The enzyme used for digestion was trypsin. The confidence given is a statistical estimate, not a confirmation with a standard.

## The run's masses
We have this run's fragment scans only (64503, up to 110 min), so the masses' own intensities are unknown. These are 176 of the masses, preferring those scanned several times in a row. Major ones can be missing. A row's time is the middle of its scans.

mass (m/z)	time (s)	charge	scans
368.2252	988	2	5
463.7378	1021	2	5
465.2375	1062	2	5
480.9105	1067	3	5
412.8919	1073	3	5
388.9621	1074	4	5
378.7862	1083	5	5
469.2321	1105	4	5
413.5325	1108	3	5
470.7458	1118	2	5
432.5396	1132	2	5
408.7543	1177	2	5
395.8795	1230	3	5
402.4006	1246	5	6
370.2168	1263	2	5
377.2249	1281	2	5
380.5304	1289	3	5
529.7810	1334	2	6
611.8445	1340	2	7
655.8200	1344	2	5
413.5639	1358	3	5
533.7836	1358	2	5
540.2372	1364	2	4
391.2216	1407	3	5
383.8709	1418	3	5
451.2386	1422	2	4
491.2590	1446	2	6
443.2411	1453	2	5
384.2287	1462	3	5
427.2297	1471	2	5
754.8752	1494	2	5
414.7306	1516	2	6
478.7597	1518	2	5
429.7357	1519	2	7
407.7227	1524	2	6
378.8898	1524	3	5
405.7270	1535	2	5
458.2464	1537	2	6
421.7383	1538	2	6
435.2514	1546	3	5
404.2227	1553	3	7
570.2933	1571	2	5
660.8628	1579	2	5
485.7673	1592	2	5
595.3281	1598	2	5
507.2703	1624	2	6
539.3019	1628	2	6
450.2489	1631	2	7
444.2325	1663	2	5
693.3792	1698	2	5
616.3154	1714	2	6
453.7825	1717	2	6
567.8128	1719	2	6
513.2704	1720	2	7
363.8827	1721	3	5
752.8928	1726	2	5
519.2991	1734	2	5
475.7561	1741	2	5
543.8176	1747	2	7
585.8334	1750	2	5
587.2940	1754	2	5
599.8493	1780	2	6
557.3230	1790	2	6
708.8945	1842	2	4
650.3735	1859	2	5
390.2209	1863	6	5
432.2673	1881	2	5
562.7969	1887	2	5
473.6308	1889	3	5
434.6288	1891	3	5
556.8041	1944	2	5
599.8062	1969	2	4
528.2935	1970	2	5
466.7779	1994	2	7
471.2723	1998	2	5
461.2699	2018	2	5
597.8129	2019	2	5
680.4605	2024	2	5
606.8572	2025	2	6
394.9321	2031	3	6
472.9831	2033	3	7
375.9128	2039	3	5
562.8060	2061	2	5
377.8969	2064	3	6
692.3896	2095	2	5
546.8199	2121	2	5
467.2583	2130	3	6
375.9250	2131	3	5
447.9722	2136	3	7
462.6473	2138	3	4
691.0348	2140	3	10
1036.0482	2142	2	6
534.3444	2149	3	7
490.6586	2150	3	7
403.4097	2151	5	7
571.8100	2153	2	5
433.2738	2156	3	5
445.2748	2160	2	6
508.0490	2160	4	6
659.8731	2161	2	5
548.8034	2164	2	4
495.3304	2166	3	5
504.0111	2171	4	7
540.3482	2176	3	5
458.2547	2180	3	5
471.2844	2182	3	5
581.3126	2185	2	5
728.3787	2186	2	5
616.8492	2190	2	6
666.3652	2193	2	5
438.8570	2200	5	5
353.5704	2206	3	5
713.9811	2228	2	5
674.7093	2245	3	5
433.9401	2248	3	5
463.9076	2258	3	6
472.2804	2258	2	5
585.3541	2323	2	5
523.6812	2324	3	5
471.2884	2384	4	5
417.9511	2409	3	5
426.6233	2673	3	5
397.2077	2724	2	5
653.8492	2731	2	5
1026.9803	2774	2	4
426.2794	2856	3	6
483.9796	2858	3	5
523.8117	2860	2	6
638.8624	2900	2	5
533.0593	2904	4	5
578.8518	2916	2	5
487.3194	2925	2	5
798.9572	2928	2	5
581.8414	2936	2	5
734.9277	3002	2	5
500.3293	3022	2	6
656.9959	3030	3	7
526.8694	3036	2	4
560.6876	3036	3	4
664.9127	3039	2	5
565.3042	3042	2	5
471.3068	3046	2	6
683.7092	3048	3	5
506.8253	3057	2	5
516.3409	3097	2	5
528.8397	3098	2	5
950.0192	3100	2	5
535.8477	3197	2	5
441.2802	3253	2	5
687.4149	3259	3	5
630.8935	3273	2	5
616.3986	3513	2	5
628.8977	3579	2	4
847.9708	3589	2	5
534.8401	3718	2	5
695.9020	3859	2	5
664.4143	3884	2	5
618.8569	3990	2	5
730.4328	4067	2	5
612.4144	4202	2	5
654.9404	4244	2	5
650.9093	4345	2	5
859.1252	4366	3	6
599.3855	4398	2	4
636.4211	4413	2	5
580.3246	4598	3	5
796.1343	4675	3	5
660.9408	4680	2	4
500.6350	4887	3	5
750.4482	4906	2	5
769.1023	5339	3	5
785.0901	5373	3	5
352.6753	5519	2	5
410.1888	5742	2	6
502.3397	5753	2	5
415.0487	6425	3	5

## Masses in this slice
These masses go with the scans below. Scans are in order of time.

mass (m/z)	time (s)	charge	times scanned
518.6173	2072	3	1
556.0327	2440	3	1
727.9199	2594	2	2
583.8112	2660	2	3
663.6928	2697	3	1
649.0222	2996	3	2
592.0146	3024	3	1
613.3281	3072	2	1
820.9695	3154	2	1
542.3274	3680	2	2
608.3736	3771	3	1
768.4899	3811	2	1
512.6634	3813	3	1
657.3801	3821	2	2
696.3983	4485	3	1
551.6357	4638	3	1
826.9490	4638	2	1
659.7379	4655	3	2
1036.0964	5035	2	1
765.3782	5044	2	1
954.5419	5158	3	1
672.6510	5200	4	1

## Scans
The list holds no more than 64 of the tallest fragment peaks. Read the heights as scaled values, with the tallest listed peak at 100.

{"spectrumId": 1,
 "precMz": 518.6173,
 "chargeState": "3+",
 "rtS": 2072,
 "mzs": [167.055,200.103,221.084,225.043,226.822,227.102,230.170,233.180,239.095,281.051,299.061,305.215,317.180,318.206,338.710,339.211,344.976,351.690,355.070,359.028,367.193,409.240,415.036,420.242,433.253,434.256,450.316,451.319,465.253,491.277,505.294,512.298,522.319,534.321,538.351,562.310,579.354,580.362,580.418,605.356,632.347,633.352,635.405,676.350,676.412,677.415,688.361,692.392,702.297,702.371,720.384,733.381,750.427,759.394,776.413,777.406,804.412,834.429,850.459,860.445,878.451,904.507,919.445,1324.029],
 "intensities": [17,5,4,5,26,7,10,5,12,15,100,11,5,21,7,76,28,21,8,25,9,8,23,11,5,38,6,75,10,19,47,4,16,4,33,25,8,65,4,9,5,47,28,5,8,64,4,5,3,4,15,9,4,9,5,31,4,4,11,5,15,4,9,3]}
Interpretation: (+304.21)-DAANGADPSK(+304.21) (confidence 99%)
Marked peaks: 451.319 is y1 | 538.351 is y2 | 635.405 is y3 | 318.206 is y3^2 | 750.427 is y4 | 420.242 is b1 | 491.277 is b2 | 562.310 is b3 | 676.350 is b4 | 733.381 is b5 | 804.412 is b6 | 919.445 is b7 | 534.321 is a3 | 305.215 is whole tag
Further peaks fit a co-eluting peptide: (+304.21)-EAQSGTPEK(+304.21) (3+, m/z 518.96): 505.294 is b2 | 580.362 is y2 | 633.352 is b3 | 677.415 is y3 | 720.384 is b4 | 777.406 is b5 | 878.451 is b6

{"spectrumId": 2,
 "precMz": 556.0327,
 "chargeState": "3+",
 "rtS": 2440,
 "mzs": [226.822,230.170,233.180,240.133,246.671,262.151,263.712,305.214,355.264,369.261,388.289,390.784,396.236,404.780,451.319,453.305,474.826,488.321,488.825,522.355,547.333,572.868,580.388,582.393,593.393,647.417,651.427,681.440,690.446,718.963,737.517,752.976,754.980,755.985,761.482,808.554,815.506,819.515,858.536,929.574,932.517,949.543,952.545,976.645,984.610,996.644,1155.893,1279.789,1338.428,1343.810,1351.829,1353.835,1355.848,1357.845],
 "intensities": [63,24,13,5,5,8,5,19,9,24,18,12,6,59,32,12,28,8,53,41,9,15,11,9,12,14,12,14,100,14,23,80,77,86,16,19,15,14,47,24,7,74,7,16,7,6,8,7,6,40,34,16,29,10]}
Interpretation: (+304.21)-K(+304.21)APAPAAK(+304.21) (confidence 99%)
Marked peaks: 451.319 is y1 | 522.355 is y2 | 593.393 is y3 | 690.446 is y4 | 761.482 is y5 | 858.536 is y6 | 929.574 is y7 | 737.517 is b1 | 369.261 is b1^2 | 808.554 is b2 | 404.780 is b2^2 | 453.305 is b3^2 | 976.645 is b4 | 488.825 is b4^2 | 572.868 is b6^2 | 240.133 is internal APA | 305.214 is whole tag

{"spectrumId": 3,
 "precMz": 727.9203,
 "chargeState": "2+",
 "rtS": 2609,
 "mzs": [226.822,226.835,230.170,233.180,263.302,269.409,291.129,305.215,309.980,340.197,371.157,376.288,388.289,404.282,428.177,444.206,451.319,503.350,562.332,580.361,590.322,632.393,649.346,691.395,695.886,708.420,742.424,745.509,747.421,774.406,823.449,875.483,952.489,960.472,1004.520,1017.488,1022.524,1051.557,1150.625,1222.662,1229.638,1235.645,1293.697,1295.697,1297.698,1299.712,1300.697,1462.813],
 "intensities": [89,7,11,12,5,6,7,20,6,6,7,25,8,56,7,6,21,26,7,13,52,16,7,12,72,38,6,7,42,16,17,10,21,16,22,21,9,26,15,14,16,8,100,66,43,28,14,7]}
Interpretation: (+304.21)-VVEDQEK(+304.21) (confidence 99%)
Marked peaks: 451.319 is y1 | 580.361 is y2 | 708.420 is y3 | 823.449 is y4 | 952.489 is y5 | 1051.557 is y6 | 404.282 is b1 | 503.350 is b2 | 632.393 is b3 | 747.421 is b4 | 875.483 is b5 | 1004.520 is b6 | 691.395 is y3-NH3 | 376.288 is a1 | 305.215 is whole tag

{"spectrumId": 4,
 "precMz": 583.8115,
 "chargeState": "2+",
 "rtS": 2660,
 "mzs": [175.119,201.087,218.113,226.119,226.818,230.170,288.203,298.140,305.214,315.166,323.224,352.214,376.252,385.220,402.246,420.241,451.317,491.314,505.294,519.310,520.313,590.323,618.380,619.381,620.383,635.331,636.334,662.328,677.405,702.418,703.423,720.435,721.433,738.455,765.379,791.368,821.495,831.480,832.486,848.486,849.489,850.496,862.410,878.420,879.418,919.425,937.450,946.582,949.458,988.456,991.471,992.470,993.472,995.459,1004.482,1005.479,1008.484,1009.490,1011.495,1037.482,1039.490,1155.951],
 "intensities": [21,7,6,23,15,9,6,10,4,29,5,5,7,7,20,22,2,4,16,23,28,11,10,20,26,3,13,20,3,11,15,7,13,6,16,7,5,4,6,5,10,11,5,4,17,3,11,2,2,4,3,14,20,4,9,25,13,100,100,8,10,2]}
Interpretation: (+304.21)-AEMENLR (confidence 99%)
Marked peaks: 175.119 is y1 | 288.203 is y2 | 402.246 is y3 | 662.328 is y5 | 791.368 is y6 | 376.252 is b1 | 505.294 is b2 | 636.334 is b3 | 765.379 is b4 | 879.418 is b5 | 385.220 is y3-NH3 | 305.214 is whole tag

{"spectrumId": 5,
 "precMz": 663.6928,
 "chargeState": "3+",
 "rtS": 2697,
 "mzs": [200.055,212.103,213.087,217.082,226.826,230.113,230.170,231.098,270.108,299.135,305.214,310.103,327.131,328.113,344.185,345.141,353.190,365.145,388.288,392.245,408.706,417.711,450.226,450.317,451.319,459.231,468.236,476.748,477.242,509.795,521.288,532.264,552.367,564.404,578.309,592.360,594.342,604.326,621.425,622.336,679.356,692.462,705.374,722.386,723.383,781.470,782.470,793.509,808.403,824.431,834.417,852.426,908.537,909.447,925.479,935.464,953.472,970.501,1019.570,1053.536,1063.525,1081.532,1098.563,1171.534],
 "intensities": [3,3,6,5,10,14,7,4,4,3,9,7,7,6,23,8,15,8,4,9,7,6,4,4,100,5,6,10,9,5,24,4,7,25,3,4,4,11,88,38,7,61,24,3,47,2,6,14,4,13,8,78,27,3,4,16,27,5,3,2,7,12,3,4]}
Interpretation: (+304.21)-SETTETQN(+0.98)TAGLK(+304.21) (confidence 99%)
Marked peaks: 451.319 is y1 | 564.404 is y2 | 621.425 is y3 | 692.462 is y4 | 793.509 is y5 | 908.537 is y6 | 392.245 is b1 | 521.288 is b2 | 622.336 is b3 | 723.383 is b4 | 852.426 is b5 | 953.472 is b6 | 1081.532 is b7 | 1019.570 is y7-NH3 | 509.795 is y7-H2O^2 | 604.326 is b3-H2O | 705.374 is b4-H2O | 834.417 is b5-H2O | 935.464 is b6-H2O | 1063.525 is b7-H2O | 594.342 is a3 | 824.431 is a5 | 925.479 is a6 | 1053.536 is a7 | 212.103 is internal TQ-H2O | 213.087 is internal ET-H2O | 217.082 is internal N(+0.98)T | 230.113 is internal TQ | 231.098 is internal ET | 327.131 is internal TQN(+0.98)-H2O | 345.141 is internal TQN(+0.98) | 305.214 is whole tag

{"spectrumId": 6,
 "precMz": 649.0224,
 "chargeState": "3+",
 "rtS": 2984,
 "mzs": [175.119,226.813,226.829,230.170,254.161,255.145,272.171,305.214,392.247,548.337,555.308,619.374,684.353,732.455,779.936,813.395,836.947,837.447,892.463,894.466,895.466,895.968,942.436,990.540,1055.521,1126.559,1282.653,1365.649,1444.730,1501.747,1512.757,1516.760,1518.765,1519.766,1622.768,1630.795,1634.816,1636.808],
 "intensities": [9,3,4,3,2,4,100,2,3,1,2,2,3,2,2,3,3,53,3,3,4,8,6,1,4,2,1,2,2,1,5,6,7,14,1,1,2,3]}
Interpretation: (+304.21)-SYEEELAK(+304.21)DPR (confidence 99%)
Marked peaks: 175.119 is y1 | 272.171 is y2 | 392.247 is b1 | 555.308 is b2 | 684.353 is b3 | 813.395 is b4 | 942.436 is b5 | 1055.521 is b6 | 1126.559 is b7 | 779.936 is b8^2 | 837.447 is b9^2 | 254.161 is y2-H2O | 255.145 is y2-NH3 | 548.337 is internal K(+304.21)D | 619.374 is internal AK(+304.21)D | 732.455 is internal LAK(+304.21)D | 305.214 is whole tag

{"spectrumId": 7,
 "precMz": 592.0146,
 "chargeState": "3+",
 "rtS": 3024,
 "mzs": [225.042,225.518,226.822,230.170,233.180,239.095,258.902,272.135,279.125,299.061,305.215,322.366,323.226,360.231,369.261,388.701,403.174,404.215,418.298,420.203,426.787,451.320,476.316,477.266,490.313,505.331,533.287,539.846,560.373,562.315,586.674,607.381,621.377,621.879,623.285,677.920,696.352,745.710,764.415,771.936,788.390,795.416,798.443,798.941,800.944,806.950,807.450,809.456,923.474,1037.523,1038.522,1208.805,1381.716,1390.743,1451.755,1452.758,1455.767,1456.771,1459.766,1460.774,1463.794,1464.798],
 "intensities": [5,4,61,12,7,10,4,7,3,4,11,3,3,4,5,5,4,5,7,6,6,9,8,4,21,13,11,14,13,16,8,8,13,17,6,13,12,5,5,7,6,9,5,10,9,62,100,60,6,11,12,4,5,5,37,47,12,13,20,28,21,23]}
Interpretation: (+304.21)-K(+304.21)NQVYLMNR (confidence 90%)
Marked peaks: 420.203 is y3 | 533.287 is y4 | 696.352 is y5 | 795.416 is y6 | 923.474 is y7 | 1037.523 is y8 | 369.261 is b1^2 | 490.313 is b3^2 | 539.846 is b4^2 | 621.377 is b5^2 | 677.920 is b6^2 | 272.135 is y2-NH3 | 403.174 is y3-NH3 | 305.215 is whole tag | 621.879 is b5^2 13C | 1038.522 is y8 13C

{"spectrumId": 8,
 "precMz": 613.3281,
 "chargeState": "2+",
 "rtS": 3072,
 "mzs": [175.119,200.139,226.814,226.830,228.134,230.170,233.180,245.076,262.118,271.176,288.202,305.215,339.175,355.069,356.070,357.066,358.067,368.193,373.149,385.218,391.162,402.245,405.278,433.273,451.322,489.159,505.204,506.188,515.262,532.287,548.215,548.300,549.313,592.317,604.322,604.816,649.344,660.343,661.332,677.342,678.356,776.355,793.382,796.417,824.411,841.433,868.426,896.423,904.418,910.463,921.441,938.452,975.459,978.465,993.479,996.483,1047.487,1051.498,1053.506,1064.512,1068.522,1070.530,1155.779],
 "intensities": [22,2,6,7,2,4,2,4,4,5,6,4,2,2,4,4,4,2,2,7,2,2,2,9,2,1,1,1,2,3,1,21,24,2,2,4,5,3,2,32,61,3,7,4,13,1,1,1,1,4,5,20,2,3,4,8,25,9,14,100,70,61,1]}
Interpretation: (+304.21)-QDEFNLR (confidence 80%); alternatively (+304.21)-QDEFNIR (confidence 20%)
The I/L forms fit the peaks equally well.
Marked peaks (best match): 175.119 is y1 | 288.202 is y2 | 402.245 is y3 | 549.313 is y4 | 678.356 is y5 | 793.382 is y6 | 433.273 is b1 | 548.300 is b2 | 677.342 is b3 | 824.411 is b4 | 938.452 is b5 | 271.176 is y2-NH3 | 385.218 is y3-NH3 | 532.287 is y4-NH3 | 660.343 is y5-H2O | 661.332 is y5-NH3 | 776.355 is y6-NH3 | 405.278 is a1 | 649.344 is a3 | 796.417 is a4 | 910.463 is a5 | 604.322 is prec-H2O^2 | 604.816 is prec-NH3^2 | 200.139 is internal NL-CO | 228.134 is internal NL | 245.076 is internal DE | 262.118 is internal FN | 373.149 is internal EFN-H2O | 391.162 is internal EFN | 506.188 is internal DEFN | 305.215 is whole tag

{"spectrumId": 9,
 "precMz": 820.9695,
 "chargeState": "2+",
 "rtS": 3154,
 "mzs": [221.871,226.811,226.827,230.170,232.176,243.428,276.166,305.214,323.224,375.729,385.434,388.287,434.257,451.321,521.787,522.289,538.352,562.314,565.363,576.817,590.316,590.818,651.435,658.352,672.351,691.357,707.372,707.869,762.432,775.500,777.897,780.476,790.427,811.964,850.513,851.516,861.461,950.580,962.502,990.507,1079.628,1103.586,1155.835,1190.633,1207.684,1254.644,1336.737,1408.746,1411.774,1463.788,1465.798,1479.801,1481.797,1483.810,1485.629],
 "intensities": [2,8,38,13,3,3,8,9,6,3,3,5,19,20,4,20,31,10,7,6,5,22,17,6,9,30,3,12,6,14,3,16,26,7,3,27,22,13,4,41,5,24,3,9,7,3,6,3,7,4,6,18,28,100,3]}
Interpretation: (+304.21)-EQEVAEISK(+304.21) (confidence 99%)
Marked peaks: 451.321 is y1 | 538.352 is y2 | 651.435 is y3 | 780.476 is y4 | 851.516 is y5 | 950.580 is y6 | 1079.628 is y7 | 1207.684 is y8 | 434.257 is b1 | 562.314 is b2 | 691.357 is b3 | 790.427 is b4 | 861.461 is b5 | 990.507 is b6 | 1103.586 is b7 | 1190.633 is b8 | 762.432 is a4 | 811.964 is prec-H2O^2 | 305.214 is whole tag

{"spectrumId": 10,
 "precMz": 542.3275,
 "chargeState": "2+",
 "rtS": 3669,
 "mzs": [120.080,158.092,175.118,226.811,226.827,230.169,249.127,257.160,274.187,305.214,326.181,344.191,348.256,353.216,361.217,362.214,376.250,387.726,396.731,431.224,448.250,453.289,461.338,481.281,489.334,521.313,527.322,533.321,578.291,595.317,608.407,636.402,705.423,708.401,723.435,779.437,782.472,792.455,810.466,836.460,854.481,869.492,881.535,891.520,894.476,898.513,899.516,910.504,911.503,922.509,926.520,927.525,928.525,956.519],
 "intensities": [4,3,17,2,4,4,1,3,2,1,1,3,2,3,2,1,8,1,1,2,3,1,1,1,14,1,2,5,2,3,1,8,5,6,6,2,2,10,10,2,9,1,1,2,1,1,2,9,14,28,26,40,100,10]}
Interpretation: (+304.21)-ALFSSVR (confidence 99%)
Marked peaks: 175.118 is y1 | 274.187 is y2 | 361.217 is y3 | 448.250 is y4 | 595.317 is y5 | 708.401 is y6 | 376.250 is b1 | 489.334 is b2 | 636.402 is b3 | 723.435 is b4 | 810.466 is b5 | 158.092 is y1-NH3 | 257.160 is y2-NH3 | 344.191 is y3-NH3 | 431.224 is y4-NH3 | 578.291 is y5-NH3 | 705.423 is b4-H2O | 792.455 is b5-H2O | 891.520 is b6-H2O | 348.256 is a1 | 461.338 is a2 | 608.407 is a3 | 782.472 is a5 | 533.321 is prec-H2O^2 | 120.080 is immonium F | 305.214 is whole tag

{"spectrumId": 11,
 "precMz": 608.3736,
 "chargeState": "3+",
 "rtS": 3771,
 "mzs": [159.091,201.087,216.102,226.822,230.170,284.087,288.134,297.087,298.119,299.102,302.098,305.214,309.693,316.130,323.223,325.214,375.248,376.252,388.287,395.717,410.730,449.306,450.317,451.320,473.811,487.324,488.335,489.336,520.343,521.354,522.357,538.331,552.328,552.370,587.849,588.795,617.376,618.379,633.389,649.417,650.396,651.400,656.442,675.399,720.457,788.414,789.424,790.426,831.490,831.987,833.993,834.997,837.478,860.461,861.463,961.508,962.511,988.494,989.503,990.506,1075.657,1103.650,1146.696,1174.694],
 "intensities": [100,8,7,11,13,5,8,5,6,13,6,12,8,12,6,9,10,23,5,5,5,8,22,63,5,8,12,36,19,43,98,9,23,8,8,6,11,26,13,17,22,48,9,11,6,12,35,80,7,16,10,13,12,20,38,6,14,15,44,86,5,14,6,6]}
Interpretation: (+304.21)-RLVPGFEAPTK(+304.21) (confidence 90%)
Marked peaks: 451.320 is y1 | 552.370 is y2 | 649.417 is y3 | 325.214 is y3^2 | 720.457 is y4 | 1103.650 is b7 | 552.328 is b7^2 | 1174.694 is b8 | 587.849 is b8^2 | 831.490 is y5-H2O | 656.442 is b3-NH3 | 1075.657 is a7 | 1146.696 is a8 | 305.214 is whole tag

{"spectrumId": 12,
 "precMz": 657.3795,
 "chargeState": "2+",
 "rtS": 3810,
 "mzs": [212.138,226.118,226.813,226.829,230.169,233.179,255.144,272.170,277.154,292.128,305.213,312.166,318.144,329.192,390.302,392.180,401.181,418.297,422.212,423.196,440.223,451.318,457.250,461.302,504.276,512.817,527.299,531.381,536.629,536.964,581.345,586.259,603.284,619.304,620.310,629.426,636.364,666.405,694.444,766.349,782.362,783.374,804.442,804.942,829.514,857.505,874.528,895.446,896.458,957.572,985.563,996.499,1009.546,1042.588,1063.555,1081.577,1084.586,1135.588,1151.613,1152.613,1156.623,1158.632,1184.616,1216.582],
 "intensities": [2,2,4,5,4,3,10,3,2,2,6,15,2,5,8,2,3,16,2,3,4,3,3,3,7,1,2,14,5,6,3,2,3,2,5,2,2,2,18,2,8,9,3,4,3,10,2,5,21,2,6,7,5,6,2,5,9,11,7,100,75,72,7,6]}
Interpretation: (+304.21)-ILYYQGPR (confidence 99%)
Marked peaks: 272.170 is y2 | 329.192 is y3 | 457.250 is y4 | 620.310 is y5 | 783.374 is y6 | 896.458 is y7 | 418.297 is b1 | 531.381 is b2 | 694.444 is b3 | 857.505 is b4 | 985.563 is b5 | 1042.588 is b6 | 255.144 is y2-NH3 | 312.166 is y3-NH3 | 440.223 is y4-NH3 | 603.284 is y5-NH3 | 766.349 is y6-NH3 | 390.302 is a1 | 829.514 is a4 | 957.572 is a5 | 305.213 is whole tag

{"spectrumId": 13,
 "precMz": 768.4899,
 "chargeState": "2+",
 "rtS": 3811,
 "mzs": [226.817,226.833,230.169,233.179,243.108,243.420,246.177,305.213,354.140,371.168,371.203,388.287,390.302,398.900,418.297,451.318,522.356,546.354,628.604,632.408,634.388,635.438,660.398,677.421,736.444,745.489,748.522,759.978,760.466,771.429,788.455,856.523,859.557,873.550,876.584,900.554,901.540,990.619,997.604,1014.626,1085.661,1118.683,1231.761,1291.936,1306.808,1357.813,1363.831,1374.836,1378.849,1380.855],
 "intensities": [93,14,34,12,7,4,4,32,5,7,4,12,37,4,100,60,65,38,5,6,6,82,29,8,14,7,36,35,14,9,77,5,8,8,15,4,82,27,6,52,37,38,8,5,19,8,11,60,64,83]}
Interpretation: (+304.21)-IQNQILAK(+304.21) (confidence 99%)
Marked peaks: 451.318 is y1 | 522.356 is y2 | 635.438 is y3 | 748.522 is y4 | 876.584 is y5 | 990.619 is y6 | 1118.683 is y7 | 418.297 is b1 | 546.354 is b2 | 660.398 is b3 | 788.455 is b4 | 901.540 is b5 | 1014.626 is b6 | 1085.661 is b7 | 859.557 is y5-NH3 | 771.429 is b4-NH3 | 997.604 is b6-NH3 | 390.302 is a1 | 632.408 is a3 | 760.466 is a4 | 873.550 is a5 | 759.978 is prec-NH3^2 | 243.108 is internal QN | 371.168 is internal QNQ | 305.213 is whole tag

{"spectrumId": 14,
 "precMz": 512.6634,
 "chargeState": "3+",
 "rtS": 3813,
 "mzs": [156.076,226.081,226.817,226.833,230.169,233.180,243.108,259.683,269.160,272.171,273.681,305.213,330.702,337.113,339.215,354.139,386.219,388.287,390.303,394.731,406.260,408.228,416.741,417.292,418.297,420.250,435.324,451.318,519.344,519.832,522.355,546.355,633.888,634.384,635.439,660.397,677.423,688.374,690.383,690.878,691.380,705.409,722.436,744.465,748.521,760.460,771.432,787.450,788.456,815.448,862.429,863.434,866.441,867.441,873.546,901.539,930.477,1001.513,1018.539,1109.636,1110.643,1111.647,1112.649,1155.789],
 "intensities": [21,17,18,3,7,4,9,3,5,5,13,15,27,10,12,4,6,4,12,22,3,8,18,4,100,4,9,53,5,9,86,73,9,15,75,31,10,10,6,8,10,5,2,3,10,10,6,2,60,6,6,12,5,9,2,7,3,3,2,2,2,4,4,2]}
Same neutral mass as scan 13, at another charge and at about the same time. The peaks in common include scan 13's b2, b3, b4, b5, y1, y2, y3 and y4.
Interpretation: (+304.21)-IQNQILAK(+304.21) (confidence 99%)
Marked peaks: 451.318 is y1 | 522.355 is y2 | 635.439 is y3 | 748.521 is y4 | 418.297 is b1 | 546.355 is b2 | 660.397 is b3 | 788.456 is b4 | 901.539 is b5 | 771.432 is b4-NH3 | 390.303 is a1 | 760.460 is a4 | 873.546 is a5 | 243.108 is internal QN | 305.213 is whole tag

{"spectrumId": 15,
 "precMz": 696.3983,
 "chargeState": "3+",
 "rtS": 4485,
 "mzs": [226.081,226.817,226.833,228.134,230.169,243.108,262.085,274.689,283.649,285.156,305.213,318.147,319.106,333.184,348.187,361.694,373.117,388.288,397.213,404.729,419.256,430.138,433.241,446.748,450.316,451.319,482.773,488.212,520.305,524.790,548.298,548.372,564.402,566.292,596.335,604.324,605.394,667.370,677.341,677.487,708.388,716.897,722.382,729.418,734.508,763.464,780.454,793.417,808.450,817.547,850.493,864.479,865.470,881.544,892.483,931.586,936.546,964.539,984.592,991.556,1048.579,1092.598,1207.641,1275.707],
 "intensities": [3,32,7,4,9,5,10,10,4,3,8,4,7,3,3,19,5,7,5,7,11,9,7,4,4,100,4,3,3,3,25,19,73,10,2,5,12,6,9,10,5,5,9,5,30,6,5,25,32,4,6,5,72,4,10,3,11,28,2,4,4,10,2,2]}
Interpretation: (+304.21)-NEFLGVQNM(+15.99)GLIK(+304.21) (confidence 99%)
Marked peaks: 451.319 is y1 | 564.402 is y2 | 677.487 is y3 | 734.508 is y4 | 881.544 is y5 | 419.256 is b1 | 548.298 is b2 | 808.450 is b4 | 865.470 is b5 | 964.539 is b6 | 1092.598 is b7 | 817.547 is y5-CH4SO | 931.586 is y6-CH4SO | 520.305 is a2 | 667.370 is a3 | 780.454 is a4 | 936.546 is a6 | 228.134 is internal VQ | 243.108 is internal QN | 262.085 is internal NM(+15.99) | 285.156 is internal GVQ | 318.147 is internal M(+15.99)GL | 319.106 is internal NM(+15.99)G | 305.213 is whole tag
Further peaks fit a co-eluting peptide: (+304.21)-NM(+15.99)VGAVVGVQPFGGEGLSGTGPK(+304.21) (4+, m/z 696.38): 548.372 is y2 | 566.292 is b2 | 605.394 is y3 | 722.382 is b4 | 763.464 is y5 | 793.417 is b5 | 850.493 is y6 | 892.483 is b6 | 991.556 is b7 | 1048.579 is b8 | 1275.707 is b10

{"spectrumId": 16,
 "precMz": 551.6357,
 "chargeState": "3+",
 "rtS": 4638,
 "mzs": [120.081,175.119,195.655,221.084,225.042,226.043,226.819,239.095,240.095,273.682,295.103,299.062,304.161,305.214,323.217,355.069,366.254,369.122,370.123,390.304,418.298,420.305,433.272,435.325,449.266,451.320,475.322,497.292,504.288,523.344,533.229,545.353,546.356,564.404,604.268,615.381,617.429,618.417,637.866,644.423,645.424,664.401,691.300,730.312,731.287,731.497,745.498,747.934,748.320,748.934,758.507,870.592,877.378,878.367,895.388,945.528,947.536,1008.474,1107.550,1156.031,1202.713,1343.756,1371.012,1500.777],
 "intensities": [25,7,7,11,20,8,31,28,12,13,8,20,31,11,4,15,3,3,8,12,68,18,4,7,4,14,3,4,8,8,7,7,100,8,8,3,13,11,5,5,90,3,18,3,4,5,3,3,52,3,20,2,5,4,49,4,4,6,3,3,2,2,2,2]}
Interpretation: (+304.21)-IQVLFGSANDER (confidence 99%)
Marked peaks: 175.119 is y1 | 304.161 is y2 | 533.229 is y4 | 604.268 is y5 | 691.300 is y6 | 748.320 is y7 | 895.388 is y8 | 1008.474 is y9 | 1107.550 is y10 | 418.298 is b1 | 546.356 is b2 | 645.424 is b3 | 758.507 is b4 | 730.312 is y7-H2O | 731.287 is y7-NH3 | 877.378 is y8-H2O | 878.367 is y8-NH3 | 390.304 is a1 | 617.429 is a3 | 120.081 is immonium F | 305.214 is whole tag

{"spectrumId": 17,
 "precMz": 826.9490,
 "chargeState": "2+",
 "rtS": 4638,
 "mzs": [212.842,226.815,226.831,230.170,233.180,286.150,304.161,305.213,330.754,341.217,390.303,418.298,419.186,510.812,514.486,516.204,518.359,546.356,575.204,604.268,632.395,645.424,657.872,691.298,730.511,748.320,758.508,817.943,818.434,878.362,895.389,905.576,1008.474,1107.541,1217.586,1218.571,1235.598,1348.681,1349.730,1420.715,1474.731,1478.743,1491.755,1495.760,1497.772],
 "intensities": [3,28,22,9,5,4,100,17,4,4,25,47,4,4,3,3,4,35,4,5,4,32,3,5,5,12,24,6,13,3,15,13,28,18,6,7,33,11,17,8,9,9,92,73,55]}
Same neutral mass as scan 16, in a different charge state and at about the same time. The peaks in common include scan 16's b4, y2, y5, y6, y7, y8, y9 and y10.
Interpretation: (+304.21)-IQVLFGSANDER (confidence 99%)
Marked peaks: 304.161 is y2 | 419.186 is y3 | 604.268 is y5 | 691.298 is y6 | 748.320 is y7 | 895.389 is y8 | 1008.474 is y9 | 1107.541 is y10 | 1235.598 is y11 | 418.298 is b1 | 546.356 is b2 | 645.424 is b3 | 758.508 is b4 | 905.576 is b5 | 1349.730 is b10 | 286.150 is y2-H2O | 516.204 is y4-NH3 | 878.362 is y8-NH3 | 1217.586 is y11-H2O | 1218.571 is y11-NH3 | 390.303 is a1 | 518.359 is a2 | 730.511 is a4 | 817.943 is prec-H2O^2 | 818.434 is prec-NH3^2 | 341.217 is internal QVL | 305.213 is whole tag

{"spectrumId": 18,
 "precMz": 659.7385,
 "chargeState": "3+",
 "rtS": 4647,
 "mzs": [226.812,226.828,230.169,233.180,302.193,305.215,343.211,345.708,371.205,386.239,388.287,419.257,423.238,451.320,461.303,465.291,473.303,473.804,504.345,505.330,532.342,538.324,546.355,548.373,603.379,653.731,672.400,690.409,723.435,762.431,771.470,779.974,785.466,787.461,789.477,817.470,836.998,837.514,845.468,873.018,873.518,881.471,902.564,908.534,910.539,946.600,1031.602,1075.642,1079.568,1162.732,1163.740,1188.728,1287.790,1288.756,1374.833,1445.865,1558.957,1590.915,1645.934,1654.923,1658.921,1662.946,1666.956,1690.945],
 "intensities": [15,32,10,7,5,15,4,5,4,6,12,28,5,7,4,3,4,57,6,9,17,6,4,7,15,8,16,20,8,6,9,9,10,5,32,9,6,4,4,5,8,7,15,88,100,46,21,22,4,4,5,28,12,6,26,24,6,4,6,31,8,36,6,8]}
Interpretation: (+304.21)-NIASVLEPLK(+304.21)ER (confidence 99%)
Marked peaks: 946.600 is y5 | 473.804 is y5^2 | 1075.642 is y6 | 538.324 is y6^2 | 1188.728 is y7 | 1287.790 is y8 | 1374.833 is y9 | 1445.865 is y10 | 723.435 is y10^2 | 1558.957 is y11 | 779.974 is y11^2 | 419.257 is b1 | 532.342 is b2 | 603.379 is b3 | 690.409 is b4 | 789.477 is b5 | 902.564 is b6 | 1031.602 is b7 | 465.291 is y5-NH3^2 | 672.400 is b4-H2O | 771.470 is b5-H2O | 504.345 is a2 | 653.731 is prec-H2O^3 | 305.215 is whole tag

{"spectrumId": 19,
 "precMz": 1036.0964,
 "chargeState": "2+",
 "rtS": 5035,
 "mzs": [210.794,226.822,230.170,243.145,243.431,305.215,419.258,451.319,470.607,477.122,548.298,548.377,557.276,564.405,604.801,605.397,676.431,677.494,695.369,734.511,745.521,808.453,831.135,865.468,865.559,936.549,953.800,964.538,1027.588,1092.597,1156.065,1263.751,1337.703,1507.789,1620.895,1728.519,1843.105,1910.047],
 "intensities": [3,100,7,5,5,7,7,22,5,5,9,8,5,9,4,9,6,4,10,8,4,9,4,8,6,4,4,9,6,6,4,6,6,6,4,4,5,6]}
Against scan 15, the neutral mass is about 15.99 Da lighter. Shared peaks include that scan's b4, b5, b6, b7, y1, y2, y3 and y4. Shifted by that mass: that scan's y5 to 865.559.
Interpretation: (+304.21)-NEFLGVQNMGLIK(+304.21) (confidence 99%)
Marked peaks: 451.319 is y1 | 564.405 is y2 | 677.494 is y3 | 734.511 is y4 | 865.559 is y5 | 1263.751 is y9 | 419.258 is b1 | 548.298 is b2 | 695.369 is b3 | 808.453 is b4 | 865.468 is b5 | 964.538 is b6 | 1092.597 is b7 | 1337.703 is b9 | 1507.789 is b11 | 1620.895 is b12 | 936.549 is a6 | 1027.588 is prec-NH3^2 | 305.215 is whole tag

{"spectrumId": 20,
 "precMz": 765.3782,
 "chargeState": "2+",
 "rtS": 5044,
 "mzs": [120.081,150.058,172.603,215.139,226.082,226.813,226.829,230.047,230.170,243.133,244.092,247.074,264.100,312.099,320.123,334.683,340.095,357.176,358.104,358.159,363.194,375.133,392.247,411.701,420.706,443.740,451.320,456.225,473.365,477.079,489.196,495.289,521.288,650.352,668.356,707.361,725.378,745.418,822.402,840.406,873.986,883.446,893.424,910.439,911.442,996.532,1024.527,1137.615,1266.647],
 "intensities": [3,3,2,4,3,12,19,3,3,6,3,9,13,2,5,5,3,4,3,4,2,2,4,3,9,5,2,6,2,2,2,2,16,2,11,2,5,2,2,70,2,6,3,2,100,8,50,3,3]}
Interpretation: (+304.21)-SEFGDAIIENM (confidence 99%)
Marked peaks: 150.058 is y1 | 264.100 is y2 | 392.247 is b1 | 521.288 is b2 | 668.356 is b3 | 725.378 is b4 | 840.406 is b5 | 911.442 is b6 | 1024.527 is b7 | 1137.615 is b8 | 1266.647 is b9 | 247.074 is y2-NH3 | 375.133 is y3-H2O | 489.196 is y4-NH3 | 650.352 is b3-H2O | 707.361 is b4-H2O | 822.402 is b5-H2O | 893.424 is b6-H2O | 883.446 is a6 | 996.532 is a7 | 215.139 is internal IE-CO | 226.082 is internal EN-H2O | 243.133 is internal IE | 244.092 is internal EN | 320.123 is internal FGD | 357.176 is internal IEN | 120.081 is immonium F

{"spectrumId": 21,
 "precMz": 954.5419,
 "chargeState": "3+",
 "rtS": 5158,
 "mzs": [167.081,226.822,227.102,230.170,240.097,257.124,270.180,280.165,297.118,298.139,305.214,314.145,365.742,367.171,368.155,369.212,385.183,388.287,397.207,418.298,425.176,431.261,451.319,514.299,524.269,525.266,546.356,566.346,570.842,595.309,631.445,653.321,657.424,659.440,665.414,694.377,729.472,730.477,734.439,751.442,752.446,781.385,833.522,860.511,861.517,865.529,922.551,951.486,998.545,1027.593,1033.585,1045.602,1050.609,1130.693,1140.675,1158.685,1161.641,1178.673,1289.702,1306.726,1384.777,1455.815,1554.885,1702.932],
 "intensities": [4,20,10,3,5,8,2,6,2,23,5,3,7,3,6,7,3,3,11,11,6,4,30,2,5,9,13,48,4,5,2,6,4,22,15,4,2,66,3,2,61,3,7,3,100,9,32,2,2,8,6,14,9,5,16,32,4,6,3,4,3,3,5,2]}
Interpretation: (+304.21)-LQLAMPSLPEAVQQQGISVDK(+304.21) picked at isotope +1 (confidence 90%)
Marked peaks: 451.319 is y1 | 566.346 is y2 | 665.414 is y3 | 752.446 is y4 | 865.529 is y5 | 922.551 is y6 | 1050.609 is y7 | 1178.673 is y8 | 1306.726 is y9 | 1702.932 is y13 | 418.298 is b1 | 546.356 is b2 | 659.440 is b3 | 730.477 is b4 | 861.517 is b5 | 1045.602 is b7 | 1158.685 is b8 | 1384.777 is b10 | 1455.815 is b11 | 1554.885 is b12 | 734.439 is y4-H2O | 1033.585 is y7-NH3 | 1161.641 is y8-NH3 | 1289.702 is y9-NH3 | 1027.593 is b7-H2O | 1140.675 is b8-H2O | 631.445 is a3 | 833.522 is a5 | 1130.693 is a8 | 227.102 is internal PE | 257.124 is internal QQ | 298.139 is internal PEA | 314.145 is internal QQG | 385.183 is internal QQQ | 397.207 is internal PEAV | 524.269 is internal PSLPE | 525.266 is internal PEAVQ | 595.309 is internal PSLPEA | 653.321 is internal PEAVQQ | 305.214 is whole tag

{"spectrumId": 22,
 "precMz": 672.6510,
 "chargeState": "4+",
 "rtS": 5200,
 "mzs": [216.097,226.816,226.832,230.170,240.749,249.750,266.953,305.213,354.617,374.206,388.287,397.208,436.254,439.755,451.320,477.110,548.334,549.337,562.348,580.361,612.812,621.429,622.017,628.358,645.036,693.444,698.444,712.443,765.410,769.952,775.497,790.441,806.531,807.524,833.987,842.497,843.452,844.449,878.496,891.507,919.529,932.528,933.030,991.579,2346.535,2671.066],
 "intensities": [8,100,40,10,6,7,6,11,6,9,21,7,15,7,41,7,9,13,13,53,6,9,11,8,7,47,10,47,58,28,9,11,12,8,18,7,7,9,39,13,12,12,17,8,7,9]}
Interpretation: (+304.21)-MITDLLK(+304.21)DQNTLLEK(+304.21) (confidence 99%)
Marked peaks: 451.320 is y1 | 580.361 is y2 | 693.444 is y3 | 806.531 is y4 | 436.254 is b1 | 549.337 is b2 | 765.410 is b4 | 878.496 is b5 | 991.579 is b6 | 712.443 is b7^2 | 769.952 is b8^2 | 833.987 is b9^2 | 562.348 is y2-H2O | 932.528 is b11-H2O^2 | 216.097 is internal NT | 548.334 is internal K(+304.21)D | 790.441 is internal K(+304.21)DQN | 305.213 is whole tag | 933.030 is b11-H2O^2 13C

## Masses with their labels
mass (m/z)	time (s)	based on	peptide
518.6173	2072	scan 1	(+304.21)-DAANGADPSK(+304.21)
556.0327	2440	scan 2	(+304.21)-K(+304.21)APAPAAK(+304.21)
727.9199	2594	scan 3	(+304.21)-VVEDQEK(+304.21)
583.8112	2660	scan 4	(+304.21)-AEMENLR
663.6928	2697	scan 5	(+304.21)-SETTETQN(+0.98)TAGLK(+304.21)
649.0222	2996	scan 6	(+304.21)-SYEEELAK(+304.21)DPR
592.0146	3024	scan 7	(+304.21)-K(+304.21)NQVYLMNR
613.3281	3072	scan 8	(+304.21)-QDEFNLR (I or L uncertain)
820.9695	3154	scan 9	(+304.21)-EQEVAEISK(+304.21)
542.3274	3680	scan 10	(+304.21)-ALFSSVR
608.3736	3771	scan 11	(+304.21)-RLVPGFEAPTK(+304.21)
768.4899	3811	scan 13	(+304.21)-IQNQILAK(+304.21)
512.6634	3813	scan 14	(+304.21)-IQNQILAK(+304.21)
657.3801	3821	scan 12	(+304.21)-ILYYQGPR
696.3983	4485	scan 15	(+304.21)-NEFLGVQNM(+15.99)GLIK(+304.21)
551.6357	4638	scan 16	(+304.21)-IQVLFGSANDER
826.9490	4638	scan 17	(+304.21)-IQVLFGSANDER
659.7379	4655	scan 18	(+304.21)-NIASVLEPLK(+304.21)ER
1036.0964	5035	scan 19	(+304.21)-NEFLGVQNMGLIK(+304.21)
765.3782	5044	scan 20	(+304.21)-SEFGDAIIENM
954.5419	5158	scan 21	(+304.21)-LQLAMPSLPEAVQQQGISVDK(+304.21) picked at isotope +1
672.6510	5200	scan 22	(+304.21)-MITDLLK(+304.21)DQNTLLEK(+304.21)